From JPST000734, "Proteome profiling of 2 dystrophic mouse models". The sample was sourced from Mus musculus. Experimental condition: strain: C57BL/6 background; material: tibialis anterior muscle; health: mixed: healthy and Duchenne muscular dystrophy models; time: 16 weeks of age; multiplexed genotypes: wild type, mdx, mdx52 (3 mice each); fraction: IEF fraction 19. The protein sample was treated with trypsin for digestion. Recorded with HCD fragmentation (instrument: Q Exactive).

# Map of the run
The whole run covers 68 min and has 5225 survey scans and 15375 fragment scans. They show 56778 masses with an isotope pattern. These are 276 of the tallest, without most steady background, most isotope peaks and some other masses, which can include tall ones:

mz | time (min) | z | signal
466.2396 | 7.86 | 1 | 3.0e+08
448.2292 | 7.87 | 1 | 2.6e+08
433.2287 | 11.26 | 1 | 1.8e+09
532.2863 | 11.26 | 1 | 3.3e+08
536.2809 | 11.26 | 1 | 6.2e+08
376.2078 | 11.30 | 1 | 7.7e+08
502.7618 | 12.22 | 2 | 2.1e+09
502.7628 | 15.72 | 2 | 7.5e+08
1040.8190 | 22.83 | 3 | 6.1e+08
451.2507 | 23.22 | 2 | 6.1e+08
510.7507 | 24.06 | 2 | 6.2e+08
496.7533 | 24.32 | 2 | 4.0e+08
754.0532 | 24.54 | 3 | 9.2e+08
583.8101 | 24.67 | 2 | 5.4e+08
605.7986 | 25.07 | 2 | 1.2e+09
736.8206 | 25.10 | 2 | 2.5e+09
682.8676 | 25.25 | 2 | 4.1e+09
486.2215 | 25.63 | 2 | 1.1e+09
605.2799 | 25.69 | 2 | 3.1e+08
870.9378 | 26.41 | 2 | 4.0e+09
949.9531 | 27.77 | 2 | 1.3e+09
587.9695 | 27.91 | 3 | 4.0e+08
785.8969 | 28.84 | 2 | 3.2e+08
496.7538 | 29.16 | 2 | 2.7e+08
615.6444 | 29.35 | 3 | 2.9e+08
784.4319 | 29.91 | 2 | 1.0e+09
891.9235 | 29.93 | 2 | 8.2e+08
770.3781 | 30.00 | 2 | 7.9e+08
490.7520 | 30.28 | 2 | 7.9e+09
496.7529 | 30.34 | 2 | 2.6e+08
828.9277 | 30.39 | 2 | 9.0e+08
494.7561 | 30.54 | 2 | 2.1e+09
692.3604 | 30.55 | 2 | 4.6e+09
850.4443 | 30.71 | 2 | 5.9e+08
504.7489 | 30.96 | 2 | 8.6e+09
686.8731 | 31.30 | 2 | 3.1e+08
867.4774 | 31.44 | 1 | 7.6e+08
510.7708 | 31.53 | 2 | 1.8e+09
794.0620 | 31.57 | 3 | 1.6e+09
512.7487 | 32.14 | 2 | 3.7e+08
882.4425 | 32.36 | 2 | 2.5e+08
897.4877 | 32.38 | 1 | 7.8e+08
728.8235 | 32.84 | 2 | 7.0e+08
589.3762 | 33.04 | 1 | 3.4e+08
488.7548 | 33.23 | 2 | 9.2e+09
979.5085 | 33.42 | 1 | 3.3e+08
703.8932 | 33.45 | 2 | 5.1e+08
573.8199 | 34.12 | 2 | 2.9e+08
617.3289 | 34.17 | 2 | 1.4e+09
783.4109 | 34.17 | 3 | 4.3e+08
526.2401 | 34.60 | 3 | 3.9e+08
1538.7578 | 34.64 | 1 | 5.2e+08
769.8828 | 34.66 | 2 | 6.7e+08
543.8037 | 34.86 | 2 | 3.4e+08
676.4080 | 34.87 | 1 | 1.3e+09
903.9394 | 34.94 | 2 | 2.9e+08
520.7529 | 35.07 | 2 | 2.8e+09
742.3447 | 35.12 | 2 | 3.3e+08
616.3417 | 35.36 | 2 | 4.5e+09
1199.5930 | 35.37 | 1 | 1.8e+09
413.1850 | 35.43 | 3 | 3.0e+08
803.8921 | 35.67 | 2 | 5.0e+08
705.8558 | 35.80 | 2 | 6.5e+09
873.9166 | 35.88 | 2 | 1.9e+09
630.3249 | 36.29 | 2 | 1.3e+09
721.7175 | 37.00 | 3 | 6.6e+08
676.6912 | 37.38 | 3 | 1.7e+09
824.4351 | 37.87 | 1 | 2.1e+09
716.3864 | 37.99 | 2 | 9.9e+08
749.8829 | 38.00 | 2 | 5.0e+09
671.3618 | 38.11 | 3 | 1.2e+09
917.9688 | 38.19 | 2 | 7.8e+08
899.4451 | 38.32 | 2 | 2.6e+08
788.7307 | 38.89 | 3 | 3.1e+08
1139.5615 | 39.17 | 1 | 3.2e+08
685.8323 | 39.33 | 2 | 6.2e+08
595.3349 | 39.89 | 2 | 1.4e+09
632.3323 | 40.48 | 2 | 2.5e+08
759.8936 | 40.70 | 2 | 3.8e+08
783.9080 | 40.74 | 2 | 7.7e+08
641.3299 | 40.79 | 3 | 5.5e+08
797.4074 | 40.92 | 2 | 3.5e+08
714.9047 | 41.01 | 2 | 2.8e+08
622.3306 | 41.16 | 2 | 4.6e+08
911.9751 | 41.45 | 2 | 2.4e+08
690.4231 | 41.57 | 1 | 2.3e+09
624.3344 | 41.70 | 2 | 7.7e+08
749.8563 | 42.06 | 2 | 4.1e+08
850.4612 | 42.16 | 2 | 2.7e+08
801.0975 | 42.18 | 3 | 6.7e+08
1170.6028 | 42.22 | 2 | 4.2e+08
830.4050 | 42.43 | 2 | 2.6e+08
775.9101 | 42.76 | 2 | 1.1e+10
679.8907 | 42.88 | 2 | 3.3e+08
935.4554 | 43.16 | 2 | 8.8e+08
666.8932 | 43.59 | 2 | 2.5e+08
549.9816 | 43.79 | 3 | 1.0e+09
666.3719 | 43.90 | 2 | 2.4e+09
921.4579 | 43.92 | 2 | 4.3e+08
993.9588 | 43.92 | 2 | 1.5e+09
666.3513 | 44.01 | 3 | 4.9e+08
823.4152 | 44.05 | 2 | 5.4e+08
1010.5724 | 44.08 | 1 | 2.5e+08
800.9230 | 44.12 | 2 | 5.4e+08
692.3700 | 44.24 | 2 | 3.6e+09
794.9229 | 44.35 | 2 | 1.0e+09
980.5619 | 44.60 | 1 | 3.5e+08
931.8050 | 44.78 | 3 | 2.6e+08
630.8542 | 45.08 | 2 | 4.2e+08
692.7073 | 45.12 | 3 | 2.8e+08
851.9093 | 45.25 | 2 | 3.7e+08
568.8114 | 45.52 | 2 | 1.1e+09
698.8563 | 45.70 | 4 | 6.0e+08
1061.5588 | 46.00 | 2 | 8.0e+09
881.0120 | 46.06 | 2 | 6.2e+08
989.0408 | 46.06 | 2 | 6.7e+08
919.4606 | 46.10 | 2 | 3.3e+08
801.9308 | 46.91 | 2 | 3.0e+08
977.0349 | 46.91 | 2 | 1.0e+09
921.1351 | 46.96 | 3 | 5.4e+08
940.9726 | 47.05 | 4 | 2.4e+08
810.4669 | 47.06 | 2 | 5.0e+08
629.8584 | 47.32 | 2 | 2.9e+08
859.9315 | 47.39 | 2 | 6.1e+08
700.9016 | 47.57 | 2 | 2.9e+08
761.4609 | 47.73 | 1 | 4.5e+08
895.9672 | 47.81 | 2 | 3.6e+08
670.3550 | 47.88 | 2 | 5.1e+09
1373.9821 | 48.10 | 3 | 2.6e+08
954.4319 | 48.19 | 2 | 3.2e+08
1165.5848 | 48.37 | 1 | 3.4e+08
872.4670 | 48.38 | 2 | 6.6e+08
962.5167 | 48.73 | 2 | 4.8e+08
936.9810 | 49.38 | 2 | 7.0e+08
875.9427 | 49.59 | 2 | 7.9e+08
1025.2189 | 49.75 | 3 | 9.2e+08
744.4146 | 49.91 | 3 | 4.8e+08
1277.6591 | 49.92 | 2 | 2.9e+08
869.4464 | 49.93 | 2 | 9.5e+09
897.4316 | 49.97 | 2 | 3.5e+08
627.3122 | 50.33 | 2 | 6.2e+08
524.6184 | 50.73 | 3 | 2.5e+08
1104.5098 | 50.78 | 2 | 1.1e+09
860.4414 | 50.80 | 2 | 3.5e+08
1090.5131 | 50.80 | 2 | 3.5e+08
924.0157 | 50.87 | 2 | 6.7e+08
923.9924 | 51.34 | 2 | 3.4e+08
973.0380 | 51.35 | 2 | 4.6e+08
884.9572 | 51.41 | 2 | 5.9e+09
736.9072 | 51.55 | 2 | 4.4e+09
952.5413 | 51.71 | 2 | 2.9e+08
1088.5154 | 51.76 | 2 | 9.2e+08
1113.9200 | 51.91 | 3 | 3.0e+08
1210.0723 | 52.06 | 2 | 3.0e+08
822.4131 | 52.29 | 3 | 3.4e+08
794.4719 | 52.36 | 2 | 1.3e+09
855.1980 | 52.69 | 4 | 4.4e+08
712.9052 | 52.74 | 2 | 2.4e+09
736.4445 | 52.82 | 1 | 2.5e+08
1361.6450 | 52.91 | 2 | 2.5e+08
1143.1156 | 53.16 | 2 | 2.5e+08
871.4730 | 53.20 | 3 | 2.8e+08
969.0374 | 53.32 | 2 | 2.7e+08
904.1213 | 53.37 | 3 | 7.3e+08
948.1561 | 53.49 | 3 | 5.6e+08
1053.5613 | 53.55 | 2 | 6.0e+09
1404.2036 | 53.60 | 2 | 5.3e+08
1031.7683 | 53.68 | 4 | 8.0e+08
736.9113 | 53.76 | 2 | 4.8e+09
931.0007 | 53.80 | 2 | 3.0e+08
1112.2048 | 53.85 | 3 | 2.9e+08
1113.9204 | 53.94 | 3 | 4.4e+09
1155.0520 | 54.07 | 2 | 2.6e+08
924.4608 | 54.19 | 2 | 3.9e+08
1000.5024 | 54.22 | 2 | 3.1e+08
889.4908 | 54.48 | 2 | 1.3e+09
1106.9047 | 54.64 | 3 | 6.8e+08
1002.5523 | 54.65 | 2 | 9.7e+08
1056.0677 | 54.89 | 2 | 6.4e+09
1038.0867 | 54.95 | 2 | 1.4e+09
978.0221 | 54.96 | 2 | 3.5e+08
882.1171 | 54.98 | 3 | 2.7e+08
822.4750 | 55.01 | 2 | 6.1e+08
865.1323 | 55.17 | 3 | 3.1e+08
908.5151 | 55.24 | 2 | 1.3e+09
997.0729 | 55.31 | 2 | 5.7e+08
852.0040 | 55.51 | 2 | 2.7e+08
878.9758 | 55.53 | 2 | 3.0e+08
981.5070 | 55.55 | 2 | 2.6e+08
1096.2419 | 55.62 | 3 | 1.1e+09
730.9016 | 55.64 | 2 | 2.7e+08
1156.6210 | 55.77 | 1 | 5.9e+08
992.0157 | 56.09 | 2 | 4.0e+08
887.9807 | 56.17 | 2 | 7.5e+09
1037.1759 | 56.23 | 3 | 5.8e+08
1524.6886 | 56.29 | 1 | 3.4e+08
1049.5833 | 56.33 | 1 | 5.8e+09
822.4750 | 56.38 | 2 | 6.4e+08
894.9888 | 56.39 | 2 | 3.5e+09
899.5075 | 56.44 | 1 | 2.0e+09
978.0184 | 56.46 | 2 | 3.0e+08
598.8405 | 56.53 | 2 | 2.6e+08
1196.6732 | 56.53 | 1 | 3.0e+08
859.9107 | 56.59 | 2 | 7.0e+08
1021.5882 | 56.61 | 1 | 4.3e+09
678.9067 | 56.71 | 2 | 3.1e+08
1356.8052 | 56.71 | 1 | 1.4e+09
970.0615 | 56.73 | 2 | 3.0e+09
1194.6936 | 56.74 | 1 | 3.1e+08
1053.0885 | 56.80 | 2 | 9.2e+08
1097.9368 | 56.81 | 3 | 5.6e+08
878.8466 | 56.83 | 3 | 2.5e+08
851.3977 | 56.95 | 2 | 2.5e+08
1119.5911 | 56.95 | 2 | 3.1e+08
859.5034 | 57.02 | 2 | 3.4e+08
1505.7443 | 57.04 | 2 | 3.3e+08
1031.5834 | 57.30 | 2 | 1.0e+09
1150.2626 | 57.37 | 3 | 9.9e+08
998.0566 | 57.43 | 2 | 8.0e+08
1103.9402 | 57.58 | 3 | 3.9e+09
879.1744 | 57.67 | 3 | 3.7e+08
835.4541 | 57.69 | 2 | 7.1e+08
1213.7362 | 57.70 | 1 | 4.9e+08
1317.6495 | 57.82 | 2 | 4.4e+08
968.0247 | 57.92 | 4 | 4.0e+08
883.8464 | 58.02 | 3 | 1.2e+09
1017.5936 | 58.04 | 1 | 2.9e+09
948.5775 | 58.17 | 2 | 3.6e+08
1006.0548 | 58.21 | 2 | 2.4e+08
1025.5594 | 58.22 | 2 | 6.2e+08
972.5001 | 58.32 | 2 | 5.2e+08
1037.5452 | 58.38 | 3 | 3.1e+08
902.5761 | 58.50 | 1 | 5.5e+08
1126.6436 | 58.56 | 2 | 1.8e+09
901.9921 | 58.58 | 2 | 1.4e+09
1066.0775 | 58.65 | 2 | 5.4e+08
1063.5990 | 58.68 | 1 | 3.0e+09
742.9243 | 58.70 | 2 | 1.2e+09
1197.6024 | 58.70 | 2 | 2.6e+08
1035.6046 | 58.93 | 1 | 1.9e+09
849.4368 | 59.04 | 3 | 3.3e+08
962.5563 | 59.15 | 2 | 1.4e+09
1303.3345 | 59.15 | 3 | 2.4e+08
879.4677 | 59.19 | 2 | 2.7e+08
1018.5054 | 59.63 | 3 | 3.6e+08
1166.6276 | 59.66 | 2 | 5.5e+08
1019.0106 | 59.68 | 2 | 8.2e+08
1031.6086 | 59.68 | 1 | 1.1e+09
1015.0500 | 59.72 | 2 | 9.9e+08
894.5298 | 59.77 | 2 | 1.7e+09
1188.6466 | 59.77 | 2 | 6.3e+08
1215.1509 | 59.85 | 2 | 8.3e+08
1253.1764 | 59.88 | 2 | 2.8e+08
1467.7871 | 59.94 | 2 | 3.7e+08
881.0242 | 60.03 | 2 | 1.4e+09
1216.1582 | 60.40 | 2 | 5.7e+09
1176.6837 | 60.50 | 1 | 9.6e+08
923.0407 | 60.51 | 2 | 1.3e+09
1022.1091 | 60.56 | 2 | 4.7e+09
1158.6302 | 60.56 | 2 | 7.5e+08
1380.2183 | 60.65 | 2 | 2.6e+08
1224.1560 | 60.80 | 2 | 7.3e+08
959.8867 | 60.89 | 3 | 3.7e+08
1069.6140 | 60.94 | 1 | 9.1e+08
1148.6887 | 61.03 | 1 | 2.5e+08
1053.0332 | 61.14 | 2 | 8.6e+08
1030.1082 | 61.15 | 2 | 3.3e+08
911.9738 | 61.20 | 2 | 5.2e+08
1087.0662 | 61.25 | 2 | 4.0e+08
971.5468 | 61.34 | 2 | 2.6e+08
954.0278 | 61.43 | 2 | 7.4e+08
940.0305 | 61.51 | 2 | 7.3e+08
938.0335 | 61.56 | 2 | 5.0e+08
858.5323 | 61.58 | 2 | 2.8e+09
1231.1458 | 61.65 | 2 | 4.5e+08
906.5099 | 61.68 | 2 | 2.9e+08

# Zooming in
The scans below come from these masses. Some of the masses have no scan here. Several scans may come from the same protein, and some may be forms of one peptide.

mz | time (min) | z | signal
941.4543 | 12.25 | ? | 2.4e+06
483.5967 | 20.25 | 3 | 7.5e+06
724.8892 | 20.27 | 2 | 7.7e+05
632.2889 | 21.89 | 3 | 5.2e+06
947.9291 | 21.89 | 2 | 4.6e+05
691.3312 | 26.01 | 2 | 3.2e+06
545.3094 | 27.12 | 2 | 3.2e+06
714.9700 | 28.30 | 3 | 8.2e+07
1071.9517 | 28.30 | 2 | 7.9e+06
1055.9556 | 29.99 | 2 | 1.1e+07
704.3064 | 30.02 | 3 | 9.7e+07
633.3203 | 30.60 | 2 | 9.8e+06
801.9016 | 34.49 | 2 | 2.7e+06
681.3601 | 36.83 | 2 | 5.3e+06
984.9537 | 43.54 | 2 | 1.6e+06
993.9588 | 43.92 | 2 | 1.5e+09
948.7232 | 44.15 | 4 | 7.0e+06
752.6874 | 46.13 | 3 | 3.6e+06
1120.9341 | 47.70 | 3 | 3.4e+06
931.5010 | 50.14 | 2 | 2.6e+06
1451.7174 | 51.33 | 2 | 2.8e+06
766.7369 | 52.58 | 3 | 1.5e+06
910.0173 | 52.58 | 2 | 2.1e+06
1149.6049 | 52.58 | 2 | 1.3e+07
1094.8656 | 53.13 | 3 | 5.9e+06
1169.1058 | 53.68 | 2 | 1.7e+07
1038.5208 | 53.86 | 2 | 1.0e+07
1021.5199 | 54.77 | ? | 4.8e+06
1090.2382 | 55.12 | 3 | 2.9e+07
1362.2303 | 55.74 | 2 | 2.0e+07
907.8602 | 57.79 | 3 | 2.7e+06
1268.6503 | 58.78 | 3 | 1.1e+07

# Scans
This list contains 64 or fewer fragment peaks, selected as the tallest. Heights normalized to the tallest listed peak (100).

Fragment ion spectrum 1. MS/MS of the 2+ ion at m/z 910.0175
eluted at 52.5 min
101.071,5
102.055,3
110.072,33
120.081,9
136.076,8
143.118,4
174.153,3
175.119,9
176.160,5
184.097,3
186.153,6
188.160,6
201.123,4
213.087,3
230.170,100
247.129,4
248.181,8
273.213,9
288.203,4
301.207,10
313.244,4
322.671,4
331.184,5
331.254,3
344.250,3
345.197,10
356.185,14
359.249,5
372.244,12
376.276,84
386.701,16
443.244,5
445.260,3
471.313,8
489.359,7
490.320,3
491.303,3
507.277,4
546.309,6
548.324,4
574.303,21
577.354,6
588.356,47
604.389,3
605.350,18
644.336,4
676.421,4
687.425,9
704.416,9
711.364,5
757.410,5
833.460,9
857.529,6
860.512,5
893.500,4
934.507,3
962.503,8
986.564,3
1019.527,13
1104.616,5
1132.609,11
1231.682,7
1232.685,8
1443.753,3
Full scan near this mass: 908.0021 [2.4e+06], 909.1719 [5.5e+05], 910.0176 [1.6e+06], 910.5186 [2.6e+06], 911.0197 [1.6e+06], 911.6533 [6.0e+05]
Interpretation: [TMT6plex]-FK[Succinyl]VEEGIVPDK[TMT6plex]
Reliability: highly likely
Other candidates: n/a
Ions assigned:
230.170	intact tag
376.276	y1
588.356	y3
605.350	b2
1019.527	b6
1132.609	b7
704.416	b3
687.425	y4
833.460	b4
120.081	F immonium
1232.685	b8 13C
962.503	b5
1231.682	b8
857.529	y6
577.354	a2
1104.616	a7
359.249	y1-NH3
676.421	a3
102.055	E immonium
1443.753	b10
934.507	a5
491.303	y2
986.564	y7

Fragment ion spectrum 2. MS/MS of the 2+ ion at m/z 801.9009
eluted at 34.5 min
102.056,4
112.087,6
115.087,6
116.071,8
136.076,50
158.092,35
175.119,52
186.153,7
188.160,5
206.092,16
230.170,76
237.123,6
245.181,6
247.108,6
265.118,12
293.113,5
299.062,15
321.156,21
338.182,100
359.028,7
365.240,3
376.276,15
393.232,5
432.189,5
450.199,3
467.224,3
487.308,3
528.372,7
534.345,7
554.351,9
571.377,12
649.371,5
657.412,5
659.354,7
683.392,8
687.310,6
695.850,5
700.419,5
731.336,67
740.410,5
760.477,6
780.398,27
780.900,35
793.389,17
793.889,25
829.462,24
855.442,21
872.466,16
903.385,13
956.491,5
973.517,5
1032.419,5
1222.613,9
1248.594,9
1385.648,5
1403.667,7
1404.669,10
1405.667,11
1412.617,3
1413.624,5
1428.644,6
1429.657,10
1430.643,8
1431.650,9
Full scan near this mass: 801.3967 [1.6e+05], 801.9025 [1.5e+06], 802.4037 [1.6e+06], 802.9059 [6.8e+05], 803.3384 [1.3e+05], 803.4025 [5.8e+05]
Interpretation: [TMT6plex]-LK[Succinyl]EGDTYEYR
Reliability: highly likely
Other candidates: n/a
Ions assigned:
338.182	y2
230.170	intact tag
731.336	y5
175.119	y1
136.076	Y immonium
158.092	y1-NH3
793.889	precursor-NH3^2+ 13C
855.442	b5-NH3
321.156	y2-NH3
793.389	precursor-NH3^2+
872.466	b5
903.385	y7
265.118	internal TY
571.377	b2
1248.594	b8-NH3
683.392	b3-NH3
237.123	internal TY-CO
247.108	internal TY-H2O
112.087	R-NH3 immonium
956.491	b6-NH3
700.419	b3
293.113	internal YE
1032.419	y8
973.517	b6
740.410	b4-NH3
102.056	E immonium
467.224	y3
450.199	y3-NH3

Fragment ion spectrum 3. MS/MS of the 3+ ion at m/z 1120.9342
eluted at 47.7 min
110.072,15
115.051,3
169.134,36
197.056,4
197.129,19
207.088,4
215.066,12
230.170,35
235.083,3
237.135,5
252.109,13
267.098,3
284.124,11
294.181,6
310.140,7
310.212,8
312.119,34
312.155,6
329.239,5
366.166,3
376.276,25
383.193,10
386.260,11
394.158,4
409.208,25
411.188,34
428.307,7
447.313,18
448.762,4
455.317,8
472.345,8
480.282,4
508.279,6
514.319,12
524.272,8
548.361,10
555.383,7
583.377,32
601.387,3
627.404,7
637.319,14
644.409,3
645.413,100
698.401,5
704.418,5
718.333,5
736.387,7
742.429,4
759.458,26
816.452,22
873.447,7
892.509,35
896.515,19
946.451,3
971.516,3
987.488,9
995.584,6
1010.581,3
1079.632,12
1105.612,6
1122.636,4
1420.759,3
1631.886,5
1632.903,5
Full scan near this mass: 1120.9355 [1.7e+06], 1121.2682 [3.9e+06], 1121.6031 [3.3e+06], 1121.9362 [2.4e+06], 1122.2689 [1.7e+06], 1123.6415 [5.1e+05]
Interpretation: [TMT6plex]-NPVIAQDPK[Succinyl]QPPDPPVDVEVHNPTAK[TMT6plex]
Reliability: about even
Other candidates: n/a
Ions assigned:
645.413	y4
230.170	intact tag
759.458	y5
409.208	internal DPPV
376.276	y1
816.452	y13^2+
896.515	y6
447.313	y2
110.072	H immonium
637.319	internal PPVDVE
548.361	y3
310.212	internal PVI
310.140	internal PPD
627.404	y4-H2O
508.279	internal PPVDV
312.155	internal PVD
294.181	internal PPV
995.584	y7
1632.903	y13 13C
1631.886	y13
448.762	y6^2+
742.429	y5-NH3
1420.759	b10

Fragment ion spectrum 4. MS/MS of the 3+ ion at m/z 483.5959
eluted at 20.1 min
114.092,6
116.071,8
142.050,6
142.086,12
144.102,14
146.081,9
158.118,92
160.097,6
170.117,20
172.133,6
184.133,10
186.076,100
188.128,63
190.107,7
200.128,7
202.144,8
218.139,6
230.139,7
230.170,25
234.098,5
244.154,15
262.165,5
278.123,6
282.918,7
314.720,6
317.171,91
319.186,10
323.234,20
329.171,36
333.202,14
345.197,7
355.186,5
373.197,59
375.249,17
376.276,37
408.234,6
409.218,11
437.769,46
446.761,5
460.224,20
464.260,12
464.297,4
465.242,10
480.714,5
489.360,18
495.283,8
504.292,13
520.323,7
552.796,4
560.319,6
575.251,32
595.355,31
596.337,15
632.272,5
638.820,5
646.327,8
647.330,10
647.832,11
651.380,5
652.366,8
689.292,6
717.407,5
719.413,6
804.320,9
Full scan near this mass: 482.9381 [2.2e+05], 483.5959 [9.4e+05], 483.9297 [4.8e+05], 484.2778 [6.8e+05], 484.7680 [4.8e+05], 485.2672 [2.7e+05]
Interpretation: [TMT6plex]-DDDGGDRIK[TMT6plex]
Reliability: almost certain
Other candidates: n/a
Ions assigned:
437.769	y6^2+
376.276	y1
575.251	b3
230.170	intact tag
460.224	b2
323.234	y3^2+
489.360	y2
804.320	b6
495.283	y7^2+
345.197	b1
689.292	b5
314.720	y3-NH3^2+
480.714	b7^2+
632.272	b4
552.796	y8^2+

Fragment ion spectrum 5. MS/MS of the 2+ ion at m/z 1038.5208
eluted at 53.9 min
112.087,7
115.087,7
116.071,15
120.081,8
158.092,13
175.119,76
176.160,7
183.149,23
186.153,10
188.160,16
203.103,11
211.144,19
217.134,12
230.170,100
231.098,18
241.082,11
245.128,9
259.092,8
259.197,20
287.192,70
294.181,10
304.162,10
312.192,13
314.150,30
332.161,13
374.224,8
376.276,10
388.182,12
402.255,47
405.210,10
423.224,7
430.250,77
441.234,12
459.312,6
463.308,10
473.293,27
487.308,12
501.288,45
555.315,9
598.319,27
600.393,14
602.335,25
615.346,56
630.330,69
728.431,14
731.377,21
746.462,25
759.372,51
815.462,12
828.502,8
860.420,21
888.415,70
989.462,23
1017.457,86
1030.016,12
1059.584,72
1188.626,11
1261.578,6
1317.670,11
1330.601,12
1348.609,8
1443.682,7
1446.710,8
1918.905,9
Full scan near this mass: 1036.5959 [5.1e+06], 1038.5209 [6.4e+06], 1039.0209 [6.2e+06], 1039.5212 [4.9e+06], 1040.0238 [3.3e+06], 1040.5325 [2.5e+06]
Interpretation: [TMT6plex]-GE[Methyl]AEEEEPFSLPLTER
Reliability: highly likely
Other candidates: n/a
Ions assigned:
230.170	intact tag
1017.457	b7
430.250	b2
175.119	y1
1059.584	y9
287.192	b1
888.415	b6
630.330	b4
615.346	y5
759.372	b5
402.255	a2
501.288	b3
314.150	internal PFS-H2O
473.293	a3
598.319	y5-NH3
602.335	a4
183.149	internal LP-CO
989.462	a7
860.420	a6
731.377	a5
259.197	a1
211.144	internal LP
231.098	internal TE
728.431	y6
312.192	internal PLT
332.161	internal PFS
158.092	y1-NH3
815.462	y7
388.182	y3-NH3
1030.016	precursor-NH3^2+
441.234	internal PLTE
217.134	internal PF-CO
1330.601	b10-H2O
1188.626	y10
1317.670	y11
203.103	internal TE-CO
241.082	internal EE-H2O
405.210	y3
294.181	internal PLT-H2O
304.162	y2
245.128	internal PF
1348.609	b10
1446.710	y12
259.092	internal EE
120.081	F immonium
112.087	R-NH3 immonium
1443.682	b11-H2O
1261.578	b9

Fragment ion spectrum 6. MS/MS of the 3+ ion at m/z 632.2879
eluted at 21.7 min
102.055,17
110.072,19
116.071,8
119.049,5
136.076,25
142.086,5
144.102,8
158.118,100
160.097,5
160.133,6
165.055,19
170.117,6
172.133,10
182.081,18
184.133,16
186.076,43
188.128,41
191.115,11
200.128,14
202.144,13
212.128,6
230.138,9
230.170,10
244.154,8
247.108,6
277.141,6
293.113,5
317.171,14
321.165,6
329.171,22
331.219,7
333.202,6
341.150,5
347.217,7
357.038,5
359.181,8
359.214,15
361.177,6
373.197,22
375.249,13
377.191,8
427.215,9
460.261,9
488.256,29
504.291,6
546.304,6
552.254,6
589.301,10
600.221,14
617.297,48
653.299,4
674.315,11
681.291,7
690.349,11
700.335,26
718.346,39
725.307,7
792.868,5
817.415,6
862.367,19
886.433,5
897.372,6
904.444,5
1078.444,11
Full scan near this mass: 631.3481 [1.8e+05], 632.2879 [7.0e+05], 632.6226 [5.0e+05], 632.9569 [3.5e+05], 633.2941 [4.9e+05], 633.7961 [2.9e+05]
Interpretation: [TMT6plex]-EEETVSEHREEEY
Reliability: almost certain
Other candidates: n/a
Ions assigned:
617.297	b3
718.346	b4
488.256	b2
700.335	b4-H2O
136.076	Y immonium
862.367	y6
110.072	H immonium
182.081	y1
102.055	E immonium
359.214	b1
1078.444	y8
690.349	a4
589.301	a3
230.170	intact tag
460.261	a2
725.307	y5
331.219	a1
817.415	b5
552.254	internal EHRE
293.113	y2-H2O
792.868	b11^2+
886.433	b6-H2O
904.444	b6

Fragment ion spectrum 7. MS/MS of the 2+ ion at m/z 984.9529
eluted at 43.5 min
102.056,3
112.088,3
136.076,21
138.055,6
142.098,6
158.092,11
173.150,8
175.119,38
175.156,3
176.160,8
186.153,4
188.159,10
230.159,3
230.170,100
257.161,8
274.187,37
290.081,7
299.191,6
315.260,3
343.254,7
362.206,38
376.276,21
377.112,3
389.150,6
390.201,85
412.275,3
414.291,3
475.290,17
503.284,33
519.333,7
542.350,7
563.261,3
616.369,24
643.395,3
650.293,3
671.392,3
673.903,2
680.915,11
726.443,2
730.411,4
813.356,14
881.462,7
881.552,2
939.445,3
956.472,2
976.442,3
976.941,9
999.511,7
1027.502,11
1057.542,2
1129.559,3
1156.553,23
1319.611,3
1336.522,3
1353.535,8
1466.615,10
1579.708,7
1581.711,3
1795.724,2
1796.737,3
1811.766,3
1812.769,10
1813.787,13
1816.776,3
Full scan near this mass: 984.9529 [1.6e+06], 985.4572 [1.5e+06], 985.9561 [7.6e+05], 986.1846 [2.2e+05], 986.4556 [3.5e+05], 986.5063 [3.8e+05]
Interpretation: [TMT6plex]-C[Carbamidomethyl]LLND[Dehydrated]EAEYSC[Carbamidomethyl]EVR
Reliability: more likely than not
Other candidates: [TMT6plex]-C[Carbamidomethyl]LLNDE[Dehydrated]AEYSC[Carbamidomethyl]EVR (less likely)
These differ only in where the modification sits.
Ions assigned, taking the likeliest candidate:
230.170	intact tag
390.201	b1
175.119	y1
362.206	a1
274.187	y2
503.284	b2
616.369	b3
1156.553	b8
136.076	Y immonium
475.290	a2
813.356	y6
158.092	y1-NH3
1027.502	b7
1466.615	y12
1353.535	y11
257.161	y2-NH3
290.081	internal C[Carbamidomethyl]E
1579.708	y13
999.511	a7
389.150	internal C[Carbamidomethyl]EV
730.411	b4
377.112	internal SC[Carbamidomethyl]E
1319.611	b9
976.442	precursor-NH3^2+
939.445	b6-NH3
650.293	y5
1336.522	y11-NH3
102.056	E immonium
563.261	y4
112.088	R-NH3 immonium
956.472	b6

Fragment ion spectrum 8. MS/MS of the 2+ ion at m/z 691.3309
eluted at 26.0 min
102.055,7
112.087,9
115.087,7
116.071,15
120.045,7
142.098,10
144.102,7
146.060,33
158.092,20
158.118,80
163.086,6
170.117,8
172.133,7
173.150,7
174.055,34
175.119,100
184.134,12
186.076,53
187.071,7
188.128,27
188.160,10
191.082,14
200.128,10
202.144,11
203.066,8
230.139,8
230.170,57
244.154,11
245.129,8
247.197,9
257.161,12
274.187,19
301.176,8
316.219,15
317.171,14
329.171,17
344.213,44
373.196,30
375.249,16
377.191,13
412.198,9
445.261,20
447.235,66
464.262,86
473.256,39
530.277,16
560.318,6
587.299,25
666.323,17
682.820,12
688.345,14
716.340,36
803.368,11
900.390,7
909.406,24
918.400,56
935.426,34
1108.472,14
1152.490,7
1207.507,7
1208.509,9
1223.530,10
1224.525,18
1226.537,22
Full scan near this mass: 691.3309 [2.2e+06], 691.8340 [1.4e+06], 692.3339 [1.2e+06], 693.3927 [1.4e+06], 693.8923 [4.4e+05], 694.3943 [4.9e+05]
Interpretation: [TMT6plex]-NEGGESDW[Trp->Kynurenin]VR
Reliability: highly likely
Other candidates: n/a
Ions assigned:
175.119	y1
464.262	y3
447.235	y3-NH3
230.170	intact tag
918.400	b7
344.213	b1
473.256	b2
716.340	b5
587.299	b4
909.406	y8
445.261	a2
158.092	y1-NH3
274.187	y2
666.323	y5
530.277	b3
316.219	a1
688.345	a5
1108.472	b8
257.161	y2-NH3
682.820	precursor-NH3^2+
803.368	b6
112.087	R-NH3 immonium
203.066	internal SD
102.055	E immonium
900.390	b7-H2O
187.071	internal EG

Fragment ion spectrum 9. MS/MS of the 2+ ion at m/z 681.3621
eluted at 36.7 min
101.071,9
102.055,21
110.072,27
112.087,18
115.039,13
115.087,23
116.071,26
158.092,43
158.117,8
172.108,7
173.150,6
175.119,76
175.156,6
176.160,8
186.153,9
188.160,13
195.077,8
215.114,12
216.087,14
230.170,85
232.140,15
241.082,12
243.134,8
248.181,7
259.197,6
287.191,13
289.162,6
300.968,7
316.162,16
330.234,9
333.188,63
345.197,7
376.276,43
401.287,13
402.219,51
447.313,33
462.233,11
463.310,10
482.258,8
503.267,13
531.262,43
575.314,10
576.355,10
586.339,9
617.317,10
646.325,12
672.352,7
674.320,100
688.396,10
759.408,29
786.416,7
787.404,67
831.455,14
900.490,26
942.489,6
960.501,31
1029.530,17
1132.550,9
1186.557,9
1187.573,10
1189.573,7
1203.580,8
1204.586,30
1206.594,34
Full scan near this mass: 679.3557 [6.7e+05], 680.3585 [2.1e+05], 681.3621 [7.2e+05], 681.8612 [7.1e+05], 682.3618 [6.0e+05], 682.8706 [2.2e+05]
Interpretation: [TMT6plex]-GDEE[Methyl]IIETGR
Reliability: highly likely
Other candidates: n/a
Ions assigned:
674.320	b4
230.170	intact tag
175.119	y1
787.404	b5
333.188	y3
402.219	b2
531.262	b3
158.092	y1-NH3
960.501	y8
759.408	a5
900.490	b6
102.055	E immonium
112.087	R-NH3 immonium
1029.530	b7
316.162	y3-NH3
232.140	y2
831.455	y7
287.191	b1
503.267	a3
646.325	a4
215.114	y2-NH3
462.233	y4
688.396	y6
575.314	y5
243.134	internal IE
672.352	precursor-H2O^2+
259.197	a1
942.489	y8-H2O

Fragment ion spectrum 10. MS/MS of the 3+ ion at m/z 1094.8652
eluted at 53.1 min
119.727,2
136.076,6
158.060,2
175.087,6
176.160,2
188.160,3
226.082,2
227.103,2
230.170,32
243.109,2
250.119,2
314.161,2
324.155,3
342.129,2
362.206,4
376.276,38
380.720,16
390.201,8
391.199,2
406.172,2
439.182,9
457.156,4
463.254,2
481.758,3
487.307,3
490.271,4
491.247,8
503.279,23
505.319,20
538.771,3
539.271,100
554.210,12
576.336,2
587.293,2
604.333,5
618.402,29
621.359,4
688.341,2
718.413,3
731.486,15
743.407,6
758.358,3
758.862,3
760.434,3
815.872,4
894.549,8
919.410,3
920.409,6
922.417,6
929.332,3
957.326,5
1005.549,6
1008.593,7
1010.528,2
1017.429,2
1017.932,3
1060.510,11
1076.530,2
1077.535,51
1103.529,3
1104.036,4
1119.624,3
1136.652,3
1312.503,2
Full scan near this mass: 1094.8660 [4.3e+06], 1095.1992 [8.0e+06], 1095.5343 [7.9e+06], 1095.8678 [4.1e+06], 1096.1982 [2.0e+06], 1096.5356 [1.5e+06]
Interpretation: [TMT6plex]-C[Carbamidomethyl]TIRW[Oxidation]DPPEDDGGC[Carbamidomethyl]EIQNYILEK[TMT6plex]
Reliability: highly likely
Other candidates: n/a
Ions assigned:
539.271	b6^2+
1077.535	b6
376.276	y1
230.170	intact tag
618.402	y3
505.319	y2
380.720	b4^2+
731.486	y4
554.210	internal PPEDD
1060.510	b6-NH3
439.182	internal DPPE
491.247	b2
894.549	y5
390.201	b1
1008.593	y6
743.407	b4-NH3
136.076	Y immonium
604.333	b3
1104.036	y17^2+ 13C
815.872	b11^2+
362.206	a1
457.156	internal PEDD
481.758	b5^2+
324.155	internal PPE
1017.932	b15^2+ 13C
1136.652	y7
487.307	y2-H2O
1119.624	y7-NH3
758.862	b10^2+ 13C
758.358	b10^2+
1103.529	y17^2+
760.434	b4
243.109	internal QN
342.129	internal PED
391.199	internal NYI
576.336	a3
463.254	a2
406.172	internal QNY
227.103	internal PE
1017.429	b15^2+
587.293	internal IRW[Oxidation]D

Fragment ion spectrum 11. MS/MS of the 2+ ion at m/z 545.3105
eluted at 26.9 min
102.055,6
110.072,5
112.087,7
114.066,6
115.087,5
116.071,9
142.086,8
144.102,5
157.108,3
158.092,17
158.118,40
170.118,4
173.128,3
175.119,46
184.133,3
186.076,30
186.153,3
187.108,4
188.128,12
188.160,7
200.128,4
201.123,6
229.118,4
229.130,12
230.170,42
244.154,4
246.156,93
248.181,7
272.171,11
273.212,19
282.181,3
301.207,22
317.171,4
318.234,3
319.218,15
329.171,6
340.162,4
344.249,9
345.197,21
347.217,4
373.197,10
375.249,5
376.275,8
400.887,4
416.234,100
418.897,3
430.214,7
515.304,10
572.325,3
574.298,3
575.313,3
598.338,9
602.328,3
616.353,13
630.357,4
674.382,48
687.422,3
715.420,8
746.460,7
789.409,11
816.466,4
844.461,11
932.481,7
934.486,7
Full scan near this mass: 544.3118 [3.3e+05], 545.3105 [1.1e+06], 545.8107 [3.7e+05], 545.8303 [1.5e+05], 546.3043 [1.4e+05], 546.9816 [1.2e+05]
Interpretation: [TMT6plex]-AN[Deamidated]VTVEAR
Reliability: almost certain
Other candidates: n/a
Ions assigned:
416.234	b2
246.156	y2
674.382	y6
175.119	y1
230.170	intact tag
301.207	b1
273.212	a1
158.092	y1-NH3
616.353	b4
229.130	y2-NH3
789.409	y7
844.461	b6
515.304	b3
598.338	b4-H2O
715.420	b5
112.087	R-NH3 immonium
201.123	internal VT
102.055	E immonium
229.118	internal VE
816.466	a6
157.108	y1-H2O
687.422	a5
575.313	y5
173.128	internal VT-CO

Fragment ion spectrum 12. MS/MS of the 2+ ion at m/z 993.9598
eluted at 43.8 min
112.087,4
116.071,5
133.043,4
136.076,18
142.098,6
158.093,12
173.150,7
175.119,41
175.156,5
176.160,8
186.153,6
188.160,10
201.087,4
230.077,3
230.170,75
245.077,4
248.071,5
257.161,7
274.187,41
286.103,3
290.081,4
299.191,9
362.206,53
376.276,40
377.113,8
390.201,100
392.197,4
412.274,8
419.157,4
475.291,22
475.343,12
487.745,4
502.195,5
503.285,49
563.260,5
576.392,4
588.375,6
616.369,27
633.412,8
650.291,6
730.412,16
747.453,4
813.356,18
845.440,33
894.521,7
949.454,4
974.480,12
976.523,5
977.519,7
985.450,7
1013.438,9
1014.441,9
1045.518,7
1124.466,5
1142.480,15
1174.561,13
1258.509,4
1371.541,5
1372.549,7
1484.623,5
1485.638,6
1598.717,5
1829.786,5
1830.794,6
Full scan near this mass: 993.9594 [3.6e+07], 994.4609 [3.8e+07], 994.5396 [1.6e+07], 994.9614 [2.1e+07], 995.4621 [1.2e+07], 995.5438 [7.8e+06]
Interpretation: [TMT6plex]-C[Carbamidomethyl]LLNDEAEYSC[Carbamidomethyl]EVR
Reliability: almost certain
Other candidates: n/a
Ions assigned:
390.201	b1
230.170	intact tag
362.206	a1
503.285	b2
274.187	y2
175.119	y1
845.440	b5
616.369	b3
475.291	a2
813.356	y6
136.076	Y immonium
730.412	b4
1142.480	y9
1174.561	b8
158.093	y1-NH3
974.480	b6
1014.441	y8 13C
1013.438	y8
377.113	internal SC[Carbamidomethyl]E
1045.518	b7
257.161	y2-NH3
1372.549	y11 13C
985.450	precursor-NH3^2+
588.375	a3
1485.638	y12 13C
650.291	y5
563.260	y4
248.071	internal SC[Carbamidomethyl]
1371.541	y11
1484.623	y12
1124.466	y9-H2O
290.081	internal C[Carbamidomethyl]E
201.087	internal EA
112.087	R-NH3 immonium
133.043	C(cam) immonium
245.077	internal DE
230.077	internal ND

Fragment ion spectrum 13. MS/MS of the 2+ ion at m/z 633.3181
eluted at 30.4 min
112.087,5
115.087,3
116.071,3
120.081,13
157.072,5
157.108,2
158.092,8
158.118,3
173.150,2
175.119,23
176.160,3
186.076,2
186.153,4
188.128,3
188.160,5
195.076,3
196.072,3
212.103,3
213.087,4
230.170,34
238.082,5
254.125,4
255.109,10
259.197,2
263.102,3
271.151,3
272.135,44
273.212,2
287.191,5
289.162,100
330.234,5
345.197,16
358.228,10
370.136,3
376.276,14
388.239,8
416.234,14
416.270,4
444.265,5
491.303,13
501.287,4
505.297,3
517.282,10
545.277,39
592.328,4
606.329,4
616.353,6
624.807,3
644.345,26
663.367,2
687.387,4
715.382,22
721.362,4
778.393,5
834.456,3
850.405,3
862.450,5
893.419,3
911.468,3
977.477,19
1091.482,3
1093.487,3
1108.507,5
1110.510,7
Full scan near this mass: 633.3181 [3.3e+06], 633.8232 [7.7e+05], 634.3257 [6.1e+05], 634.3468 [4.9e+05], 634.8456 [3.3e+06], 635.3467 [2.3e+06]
Interpretation: [TMT6plex]-GEEVAFDNR
Reliability: almost certain
Other candidates: n/a
Ions assigned:
289.162	y2
272.135	y2-NH3
545.277	b3
230.170	intact tag
644.345	b4
175.119	y1
715.382	b5
977.477	b7
416.234	b2
120.081	F immonium
517.282	a3
388.239	a2
158.092	y1-NH3
616.353	a4
287.191	b1
862.450	b6
112.087	R-NH3 immonium
721.362	y6
687.387	a5
834.456	a6
624.807	precursor-NH3^2+
271.151	y2-H2O
850.405	y7
263.102	internal FD
259.197	a1
157.108	y1-H2O

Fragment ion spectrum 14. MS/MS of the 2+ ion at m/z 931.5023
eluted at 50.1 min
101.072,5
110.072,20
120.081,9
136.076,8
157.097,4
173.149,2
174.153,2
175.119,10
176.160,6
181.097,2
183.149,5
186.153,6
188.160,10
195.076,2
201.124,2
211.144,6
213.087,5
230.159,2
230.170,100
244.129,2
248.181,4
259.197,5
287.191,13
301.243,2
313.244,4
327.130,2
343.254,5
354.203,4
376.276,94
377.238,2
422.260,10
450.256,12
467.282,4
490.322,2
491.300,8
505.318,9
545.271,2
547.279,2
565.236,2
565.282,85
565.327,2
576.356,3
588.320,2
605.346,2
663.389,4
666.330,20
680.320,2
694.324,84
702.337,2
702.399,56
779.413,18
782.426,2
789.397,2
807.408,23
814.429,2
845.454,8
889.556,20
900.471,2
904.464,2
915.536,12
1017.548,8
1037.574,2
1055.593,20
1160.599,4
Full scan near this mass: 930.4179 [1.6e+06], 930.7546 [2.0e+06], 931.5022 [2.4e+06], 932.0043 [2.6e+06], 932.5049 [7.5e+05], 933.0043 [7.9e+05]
Interpretation: [TMT6plex]-GYDEIPLE[Methyl]PNDK[TMT6plex]
Reliability: highly likely
Other candidates: n/a
Ions assigned:
230.170	intact tag
376.276	y1
565.282	b3
694.324	b4
702.399	y4
807.408	b5
666.330	a4
1055.593	y7
779.413	a5
287.191	b1
450.256	b2
422.260	a2
491.300	y2
1017.548	b7
136.076	Y immonium
845.454	y5
211.144	internal IP
259.197	a1
183.149	internal IP-CO
1160.599	b8
354.203	internal PLE[Methyl]
789.397	b5-H2O
327.130	internal PND
588.320	y3-NH3
904.464	b6
1037.574	y7-H2O
605.346	y3

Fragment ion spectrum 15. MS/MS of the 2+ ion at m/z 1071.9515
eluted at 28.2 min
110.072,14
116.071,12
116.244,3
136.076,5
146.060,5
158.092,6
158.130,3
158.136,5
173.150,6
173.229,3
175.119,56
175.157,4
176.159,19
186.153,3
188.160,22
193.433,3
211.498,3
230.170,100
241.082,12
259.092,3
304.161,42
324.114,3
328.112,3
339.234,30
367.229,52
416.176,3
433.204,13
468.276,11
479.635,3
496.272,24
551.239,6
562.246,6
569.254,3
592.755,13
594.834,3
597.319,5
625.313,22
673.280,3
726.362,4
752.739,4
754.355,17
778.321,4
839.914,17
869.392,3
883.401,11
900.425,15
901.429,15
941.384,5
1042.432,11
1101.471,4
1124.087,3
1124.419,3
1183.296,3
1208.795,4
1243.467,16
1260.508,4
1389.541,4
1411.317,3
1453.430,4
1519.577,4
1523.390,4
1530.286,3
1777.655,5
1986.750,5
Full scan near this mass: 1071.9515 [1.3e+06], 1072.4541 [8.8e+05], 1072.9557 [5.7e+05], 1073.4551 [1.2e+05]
Interpretation: [TMT6plex]-HEEEEW[Dioxidation]TYSEEEER
Reliability: highly likely
Other candidates: n/a
Ions assigned:
230.170	intact tag
175.119	y1
367.229	b1
304.161	y2
339.234	a1
496.272	b2
625.313	b3
754.355	b4
1243.467	y9-NH3
110.072	H immonium
592.755	b7-H2O^2+
433.204	y3
241.082	internal EE-H2O
468.276	a2
883.401	b5
1042.432	y8
158.092	y1-NH3
562.246	y4
941.384	y7
597.319	a3
136.076	Y immonium
778.321	y6
1101.471	b6
726.362	a4
1260.508	y9
1389.541	y10
673.280	y5-H2O
259.092	internal EE
416.176	y3-NH3

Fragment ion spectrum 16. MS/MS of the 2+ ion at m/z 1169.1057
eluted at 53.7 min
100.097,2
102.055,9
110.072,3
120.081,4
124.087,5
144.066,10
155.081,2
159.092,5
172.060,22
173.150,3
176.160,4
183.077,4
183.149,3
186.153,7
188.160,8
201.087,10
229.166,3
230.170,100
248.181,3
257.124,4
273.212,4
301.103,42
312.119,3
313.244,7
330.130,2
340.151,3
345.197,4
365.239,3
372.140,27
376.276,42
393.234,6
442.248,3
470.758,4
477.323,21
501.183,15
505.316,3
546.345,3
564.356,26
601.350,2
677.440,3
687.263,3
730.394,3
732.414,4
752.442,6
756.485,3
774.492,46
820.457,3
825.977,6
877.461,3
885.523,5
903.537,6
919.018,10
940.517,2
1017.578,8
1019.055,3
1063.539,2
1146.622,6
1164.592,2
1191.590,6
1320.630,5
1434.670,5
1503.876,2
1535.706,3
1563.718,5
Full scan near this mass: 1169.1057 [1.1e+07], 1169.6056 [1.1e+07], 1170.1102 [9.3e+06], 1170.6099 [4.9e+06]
Interpretation: [TMT6plex]-AEAEWFK[Succinyl]ENEPLSTK[TMT6plex]
Reliability: highly likely
Other candidates: n/a
Ions assigned:
230.170	intact tag
774.492	y5
376.276	y1
564.356	y3
477.323	y2
102.055	E immonium
1017.578	y7
1146.622	y8
1191.590	b7
903.537	y6
885.523	y6-H2O
1320.630	b8
1563.718	b10
1434.670	b9
159.092	W immonium
273.212	a1
120.081	F immonium
677.440	y4
756.485	y5-H2O
312.119	internal EAE-H2O
546.345	y3-H2O
330.130	internal EAE

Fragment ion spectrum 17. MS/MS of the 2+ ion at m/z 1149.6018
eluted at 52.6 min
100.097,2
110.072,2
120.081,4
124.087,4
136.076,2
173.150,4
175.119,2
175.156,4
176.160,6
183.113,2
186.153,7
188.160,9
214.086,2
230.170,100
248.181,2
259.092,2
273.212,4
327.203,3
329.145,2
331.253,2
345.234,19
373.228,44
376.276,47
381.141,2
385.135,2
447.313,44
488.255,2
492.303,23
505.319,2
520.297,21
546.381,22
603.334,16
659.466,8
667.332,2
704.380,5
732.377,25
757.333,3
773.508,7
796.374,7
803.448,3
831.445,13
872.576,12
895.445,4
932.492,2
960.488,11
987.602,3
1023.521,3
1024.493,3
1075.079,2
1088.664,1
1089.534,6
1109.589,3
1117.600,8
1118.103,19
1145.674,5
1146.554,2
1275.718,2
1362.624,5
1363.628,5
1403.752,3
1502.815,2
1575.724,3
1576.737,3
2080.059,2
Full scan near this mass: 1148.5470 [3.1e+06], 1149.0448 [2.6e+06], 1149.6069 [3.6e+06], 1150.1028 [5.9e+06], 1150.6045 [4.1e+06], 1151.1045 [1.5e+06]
Interpretation: [TMT6plex]-E[Methyl]FM[Oxidation]EVEEGTDVNIVAK[TMT6plex]
Reliability: highly likely
Other candidates: n/a
Ions assigned:
230.170	intact tag
376.276	y1
373.228	b1
447.313	y2
732.377	b4-CH4SO
492.303	a2
546.381	y3
520.297	b2
345.234	a1
1118.103	precursor-CH4SO^2+ 13C
603.334	b3-CH4SO
831.445	b5-CH4SO
872.576	y6
960.488	b6-CH4SO
1117.600	precursor-CH4SO^2+
659.466	y4
796.374	b4
773.508	y5
1089.534	b7-CH4SO
1363.628	b10-CH4SO 13C
1362.624	b10-CH4SO
1145.674	y9
895.445	b5
120.081	F immonium
987.602	y7
327.203	internal VNI
1024.493	b6
1403.752	y11
667.332	b3
259.092	internal EE
329.145	internal DVN
1502.815	y12
1146.554	b8-CH4SO

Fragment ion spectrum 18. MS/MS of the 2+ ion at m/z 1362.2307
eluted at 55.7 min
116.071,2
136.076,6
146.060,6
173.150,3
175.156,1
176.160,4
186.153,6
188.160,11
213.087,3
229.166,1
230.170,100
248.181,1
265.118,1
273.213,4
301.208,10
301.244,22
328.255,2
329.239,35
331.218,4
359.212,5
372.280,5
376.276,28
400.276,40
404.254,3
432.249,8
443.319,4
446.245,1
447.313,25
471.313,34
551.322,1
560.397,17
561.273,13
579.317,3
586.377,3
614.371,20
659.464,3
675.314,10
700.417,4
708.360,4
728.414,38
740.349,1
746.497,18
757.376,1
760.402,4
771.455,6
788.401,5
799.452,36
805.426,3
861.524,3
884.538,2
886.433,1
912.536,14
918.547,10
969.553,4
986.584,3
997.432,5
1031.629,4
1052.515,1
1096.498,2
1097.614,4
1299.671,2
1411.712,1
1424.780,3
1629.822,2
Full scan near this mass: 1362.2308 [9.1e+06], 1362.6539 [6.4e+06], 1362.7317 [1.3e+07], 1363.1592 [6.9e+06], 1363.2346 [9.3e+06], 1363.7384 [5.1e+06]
Interpretation: [TMT6plex]-VAAE[Methyl]NAIGQSDYTEIGDSVLAK[TMT6plex]
Reliability: highly likely
Other candidates: n/a
Ions assigned:
230.170	intact tag
400.276	b2
728.414	b5
799.452	b6
329.239	b1
471.313	b3
376.276	y1
447.313	y2
301.244	a1
614.371	b4
746.497	y5
560.397	y3
912.536	b7
918.547	y7
771.455	a6
136.076	Y immonium
372.280	a2
969.553	b8
1031.629	y8
700.417	a5
443.319	a3
1097.614	b9
861.524	y6
1424.780	y11
586.377	a4
659.464	y4
1299.671	b11
884.538	a7
265.118	internal YT

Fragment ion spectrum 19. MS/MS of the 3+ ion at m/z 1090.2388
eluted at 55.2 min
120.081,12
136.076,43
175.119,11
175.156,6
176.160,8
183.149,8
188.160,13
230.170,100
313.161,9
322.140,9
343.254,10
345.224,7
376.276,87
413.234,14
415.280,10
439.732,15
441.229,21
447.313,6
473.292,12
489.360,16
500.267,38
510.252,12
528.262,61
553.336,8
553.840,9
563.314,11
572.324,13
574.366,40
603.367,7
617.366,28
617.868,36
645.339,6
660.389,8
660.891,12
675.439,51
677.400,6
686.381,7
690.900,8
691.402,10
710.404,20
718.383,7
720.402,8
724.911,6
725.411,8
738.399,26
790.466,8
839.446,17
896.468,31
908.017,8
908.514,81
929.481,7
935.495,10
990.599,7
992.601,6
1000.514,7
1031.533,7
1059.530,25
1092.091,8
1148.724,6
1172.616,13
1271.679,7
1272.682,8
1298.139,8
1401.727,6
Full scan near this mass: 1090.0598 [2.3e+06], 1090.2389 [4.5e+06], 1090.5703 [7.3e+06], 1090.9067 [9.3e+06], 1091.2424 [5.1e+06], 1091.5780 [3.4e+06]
Interpretation: [TMT6plex]-D[Dehydrated]GGSPITGYLVEYQEEGDK[TMT6plex]DWIK[TMT6plex]
Reliability: highly likely
Other candidates: n/a
Ions assigned:
230.170	intact tag
376.276	y1
528.262	b4
675.439	y3
136.076	Y immonium
574.366	y5^2+
500.267	a4
896.468	b8
738.399	b6
1059.530	b9
441.229	b3
710.404	a6
839.446	b7
489.360	y2
413.234	a3
1172.616	b10
473.292	internal DK[TMT6plex]
510.252	b4-H2O
322.140	internal TGY
1272.682	b11 13C
790.466	y4
725.411	y8^2+ 13C
660.389	y7^2+
1031.533	a9
1271.679	b11
645.339	internal GDK[TMT6plex]D
724.911	y8^2+

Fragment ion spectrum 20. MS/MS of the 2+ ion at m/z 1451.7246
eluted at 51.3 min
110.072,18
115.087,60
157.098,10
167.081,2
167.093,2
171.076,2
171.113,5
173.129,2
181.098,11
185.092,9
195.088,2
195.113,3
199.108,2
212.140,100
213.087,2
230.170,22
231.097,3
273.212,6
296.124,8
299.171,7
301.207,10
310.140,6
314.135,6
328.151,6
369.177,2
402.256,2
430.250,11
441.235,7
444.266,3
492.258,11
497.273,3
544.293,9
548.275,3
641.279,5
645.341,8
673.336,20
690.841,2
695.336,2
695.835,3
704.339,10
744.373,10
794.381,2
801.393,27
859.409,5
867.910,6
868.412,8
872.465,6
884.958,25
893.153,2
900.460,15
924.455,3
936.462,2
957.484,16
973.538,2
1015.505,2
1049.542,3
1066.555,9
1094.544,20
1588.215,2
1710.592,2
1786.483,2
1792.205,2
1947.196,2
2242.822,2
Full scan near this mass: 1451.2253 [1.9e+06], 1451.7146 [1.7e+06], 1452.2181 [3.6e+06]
Interpretation: [TMT6plex]-AENEAGVGHPSEPTEILSIEDPTSPP
Reliability: highly likely
Other candidates: n/a
Ions assigned:
801.393	b6
230.170	intact tag
673.336	b4
1094.544	b9
110.072	H immonium
957.484	b8
900.460	b7
430.250	b2
301.207	b1
744.373	b5
1066.555	a9
544.293	b3
645.341	a4
868.412	b15^2+ 13C
296.124	internal PSE-H2O
441.235	internal PTEI
310.140	internal EPT-H2O
872.465	a7
867.910	b15^2+
328.151	internal EPT
273.212	a1
314.135	internal PSE
641.279	internal PSEPTE
195.113	y2-H2O
924.455	b16^2+
402.256	a2
794.381	b14-H2O^2+
1015.505	b18-H2O^2+

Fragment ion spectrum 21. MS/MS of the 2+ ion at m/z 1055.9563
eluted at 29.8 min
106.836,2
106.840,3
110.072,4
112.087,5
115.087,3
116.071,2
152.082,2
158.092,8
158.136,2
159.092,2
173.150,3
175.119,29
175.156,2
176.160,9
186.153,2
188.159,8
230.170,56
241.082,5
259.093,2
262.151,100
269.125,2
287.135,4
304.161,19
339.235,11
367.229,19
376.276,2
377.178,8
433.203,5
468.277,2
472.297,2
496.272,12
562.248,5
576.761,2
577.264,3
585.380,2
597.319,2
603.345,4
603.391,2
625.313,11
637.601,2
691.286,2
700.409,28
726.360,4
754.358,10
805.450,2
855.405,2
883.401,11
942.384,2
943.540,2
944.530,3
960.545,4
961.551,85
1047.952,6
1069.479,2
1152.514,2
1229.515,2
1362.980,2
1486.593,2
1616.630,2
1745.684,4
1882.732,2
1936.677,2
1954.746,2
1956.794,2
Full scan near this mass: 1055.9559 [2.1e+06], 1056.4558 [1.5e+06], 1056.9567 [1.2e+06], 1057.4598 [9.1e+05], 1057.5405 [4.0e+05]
Relative to scan 15, this peptide measures about 31.99 Da lighter. The peaks in common include scan 15's b2, b3, b4, b5, y1, y2, y3 and y4. Moved by the same mass: that scan's b6 to 1069.479.
Interpretation: [TMT6plex]-HEEEEWTYSEEEER
Reliability: almost certain
Other candidates: n/a
Ions assigned:
230.170	intact tag
175.119	y1
367.229	b1
304.161	y2
496.272	b2
339.235	a1
883.401	b5
625.313	b3
754.358	b4
158.092	y1-NH3
112.087	R-NH3 immonium
433.203	y3
562.248	y4
110.072	H immonium
287.135	y2-NH3
726.360	a4
855.405	a5
468.277	a2
1069.479	b6
159.092	W immonium
1152.514	b7-H2O
1486.593	y11
691.286	y5
597.319	a3
576.761	b7-H2O^2+

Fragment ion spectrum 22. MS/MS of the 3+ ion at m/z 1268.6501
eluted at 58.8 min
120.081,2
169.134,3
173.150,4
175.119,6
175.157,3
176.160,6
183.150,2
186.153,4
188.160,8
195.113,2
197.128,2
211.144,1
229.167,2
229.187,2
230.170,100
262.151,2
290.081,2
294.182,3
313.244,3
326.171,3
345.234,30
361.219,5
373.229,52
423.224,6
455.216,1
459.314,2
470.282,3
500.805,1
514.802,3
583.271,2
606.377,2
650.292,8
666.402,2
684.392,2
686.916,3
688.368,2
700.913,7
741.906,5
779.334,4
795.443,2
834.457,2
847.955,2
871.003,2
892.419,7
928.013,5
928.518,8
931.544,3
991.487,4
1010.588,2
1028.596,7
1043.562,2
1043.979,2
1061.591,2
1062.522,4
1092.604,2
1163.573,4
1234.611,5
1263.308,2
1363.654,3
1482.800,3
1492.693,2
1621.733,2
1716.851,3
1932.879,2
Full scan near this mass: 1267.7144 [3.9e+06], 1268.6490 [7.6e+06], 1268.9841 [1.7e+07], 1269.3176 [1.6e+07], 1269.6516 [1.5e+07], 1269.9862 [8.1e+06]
Interpretation: [TMT6plex]-E[Methyl]PPVEFTK[TMT6plex]PLEDQTVEEEATAVLEC[Carbamidomethyl]EVSR
Reliability: highly likely
Other candidates: n/a
Ions assigned:
230.170	intact tag
373.229	b1
345.234	a1
650.292	y5
928.518	b12^2+ 13C
892.419	y7
700.913	b8^2+
423.224	internal PPVE
175.119	y1
361.219	y3
928.013	b12^2+
1234.611	y11
1062.522	y9
991.487	y8
1163.573	y10
779.334	y6
294.182	internal PPV
1363.654	y12
169.134	internal PV-CO
470.282	b2
326.171	internal PVE
931.544	internal PVEFTK[TMT6plex]
1621.733	y14
666.402	b4
262.151	y2
183.150	internal PL-CO
1492.693	y13
290.081	internal EC[Carbamidomethyl]
197.128	internal PV
1043.562	b7
120.081	F immonium
583.271	internal PLEDQ
795.443	b5
459.314	internal TK[TMT6plex]
1932.879	y17-NH3
606.377	internal FTK[TMT6plex]
195.113	internal PP
455.216	internal PLED
211.144	internal PL

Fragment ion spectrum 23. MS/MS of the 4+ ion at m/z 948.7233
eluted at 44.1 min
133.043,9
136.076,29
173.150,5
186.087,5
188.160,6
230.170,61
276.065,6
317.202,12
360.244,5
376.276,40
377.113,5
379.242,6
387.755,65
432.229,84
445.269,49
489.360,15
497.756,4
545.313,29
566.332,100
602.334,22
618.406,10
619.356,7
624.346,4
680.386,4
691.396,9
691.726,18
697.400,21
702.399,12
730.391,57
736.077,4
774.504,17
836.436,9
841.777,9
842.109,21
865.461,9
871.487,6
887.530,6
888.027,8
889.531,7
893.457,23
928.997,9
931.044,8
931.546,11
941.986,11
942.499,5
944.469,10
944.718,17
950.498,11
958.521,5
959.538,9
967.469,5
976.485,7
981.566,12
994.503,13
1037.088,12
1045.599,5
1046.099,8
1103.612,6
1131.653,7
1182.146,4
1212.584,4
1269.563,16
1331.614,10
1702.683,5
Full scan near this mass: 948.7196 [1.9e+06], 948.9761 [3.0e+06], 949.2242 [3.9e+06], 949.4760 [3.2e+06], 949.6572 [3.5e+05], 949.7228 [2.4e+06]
Interpretation: [TMT6plex]-SDIGQYTC[Carbamidomethyl]DC[Carbamidomethyl]GTDQTSGK[TMT6plex]LDIEDREIK[TMT6plex]
Reliability: almost certain
Other candidates: n/a
Ions assigned:
566.332	y7^2+
432.229	b2
387.755	y4^2+
230.170	intact tag
730.391	b5
445.269	y5^2+
376.276	y1
545.313	b3
136.076	Y immonium
893.457	b6
602.334	b4
697.400	y14^3+
842.109	y18^3+ 13C
774.504	y4
944.718	precursor-NH3^4+ 13C
1269.563	b9
489.360	y2
994.503	b7
702.399	a5
1037.088	y14-NH3^2+
317.202	b1
981.566	y13^2+
931.546	y12^2+ 13C
944.469	precursor-NH3^4+
618.406	y3
133.043	C(cam) immonium
841.777	y18^3+
865.461	a6
931.044	y12^2+
1046.099	y14^2+ 13C
888.027	y11^2+ 13C
1131.653	y7
889.531	y5
379.242	y4-NH3^2+
276.065	internal C[Carbamidomethyl]D
887.530	y11^2+
1702.683	b13
186.087	internal GQ
1045.599	y14^2+
377.113	internal TC[Carbamidomethyl]D
680.386	y9^2+
1182.146	y17^2+

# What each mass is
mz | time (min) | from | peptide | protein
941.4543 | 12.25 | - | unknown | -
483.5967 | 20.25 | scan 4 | [TMT6plex]-DDDGGDRIK[TMT6plex] | Ttn
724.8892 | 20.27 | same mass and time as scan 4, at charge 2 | [TMT6plex]-DDDGGDRIK[TMT6plex] | Ttn
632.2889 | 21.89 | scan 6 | [TMT6plex]-EEETVSEHREEEY | Ttn
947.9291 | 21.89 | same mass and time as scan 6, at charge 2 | [TMT6plex]-EEETVSEHREEEY | Ttn
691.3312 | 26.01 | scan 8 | [TMT6plex]-NEGGESDW[Trp->Kynurenin]VR | Ttn
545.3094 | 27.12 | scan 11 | [TMT6plex]-AN[Deamidated]VTVEAR | Ttn
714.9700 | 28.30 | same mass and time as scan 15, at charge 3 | [TMT6plex]-HEEEEW[Dioxidation]TYSEEEER | Ttn
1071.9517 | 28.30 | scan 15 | [TMT6plex]-HEEEEW[Dioxidation]TYSEEEER | Ttn
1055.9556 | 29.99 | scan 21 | [TMT6plex]-HEEEEWTYSEEEER | Ttn
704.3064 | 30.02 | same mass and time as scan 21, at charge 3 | [TMT6plex]-HEEEEWTYSEEEER | Ttn
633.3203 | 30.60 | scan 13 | [TMT6plex]-GEEVAFDNR | Ttn
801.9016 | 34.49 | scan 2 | [TMT6plex]-LK[Succinyl]EGDTYEYR | Ttn
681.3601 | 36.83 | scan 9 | [TMT6plex]-GDEE[Methyl]IIETGR | Ttn
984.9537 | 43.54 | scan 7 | [TMT6plex]-C[Carbamidomethyl]LLND[Dehydrated]EAEYSC[Carbamidomethyl]EVR (site uncertain) | Ttn
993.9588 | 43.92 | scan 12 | [TMT6plex]-C[Carbamidomethyl]LLNDEAEYSC[Carbamidomethyl]EVR | Ttn
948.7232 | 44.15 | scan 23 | [TMT6plex]-SDIGQYTC[Carbamidomethyl]DC[Carbamidomethyl]GTDQTSGK[TMT6plex]LDIEDREIK[TMT6plex] | Ttn
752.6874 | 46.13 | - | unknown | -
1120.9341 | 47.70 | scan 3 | [TMT6plex]-NPVIAQDPK[Succinyl]QPPDPPVDVEVHNPTAK[TMT6plex] (only a guess) | Ttn, if the peptide is right
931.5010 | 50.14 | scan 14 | [TMT6plex]-GYDEIPLE[Methyl]PNDK[TMT6plex] | Ttn
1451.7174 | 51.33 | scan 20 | [TMT6plex]-AENEAGVGHPSEPTEILSIEDPTSPP | Ttn
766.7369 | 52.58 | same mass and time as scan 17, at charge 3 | [TMT6plex]-E[Methyl]FM[Oxidation]EVEEGTDVNIVAK[TMT6plex] | Ttn
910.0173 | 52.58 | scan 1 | [TMT6plex]-FK[Succinyl]VEEGIVPDK[TMT6plex] | Ttn
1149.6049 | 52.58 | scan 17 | [TMT6plex]-E[Methyl]FM[Oxidation]EVEEGTDVNIVAK[TMT6plex] | Ttn
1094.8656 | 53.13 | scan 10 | [TMT6plex]-C[Carbamidomethyl]TIRW[Oxidation]DPPEDDGGC[Carbamidomethyl]EIQNYILEK[TMT6plex] | Ttn
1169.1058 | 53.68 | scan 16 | [TMT6plex]-AEAEWFK[Succinyl]ENEPLSTK[TMT6plex] | Ttn
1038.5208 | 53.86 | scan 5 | [TMT6plex]-GE[Methyl]AEEEEPFSLPLTER | Ttn
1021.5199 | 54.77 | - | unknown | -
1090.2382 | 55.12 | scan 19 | [TMT6plex]-D[Dehydrated]GGSPITGYLVEYQEEGDK[TMT6plex]DWIK[TMT6plex] | Ttn
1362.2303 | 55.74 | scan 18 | [TMT6plex]-VAAE[Methyl]NAIGQSDYTEIGDSVLAK[TMT6plex] | Ttn
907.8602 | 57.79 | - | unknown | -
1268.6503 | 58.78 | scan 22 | [TMT6plex]-E[Methyl]PPVEFTK[TMT6plex]PLEDQTVEEEATAVLEC[Carbamidomethyl]EVSR | Ttn

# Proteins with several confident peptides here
- Scans 1, 2, 4, 5, 6, 7, 8, 9, 10, 11, 12, 13, 14, 15, 16, 17, 18, 19, 20, 21, 22 and 23: 20 peptides of Titin (Ttn, A2ASS6). These scans cover residues 10369-10382, 10606-10618, 13130-13141, 13531-13538, 13871-13897, 14071-14099, 14224-14237, 14287-14296, 14559-14567, 14818-14832, 15946-15967, 16049-16074, 16133-16143, 16527-16542, 17725-17733, 17913-17928, 18570-18579, 19225-19247, 19968-19977 and 20102-20124 of its 35213 residues. Scan 3 may belong here too.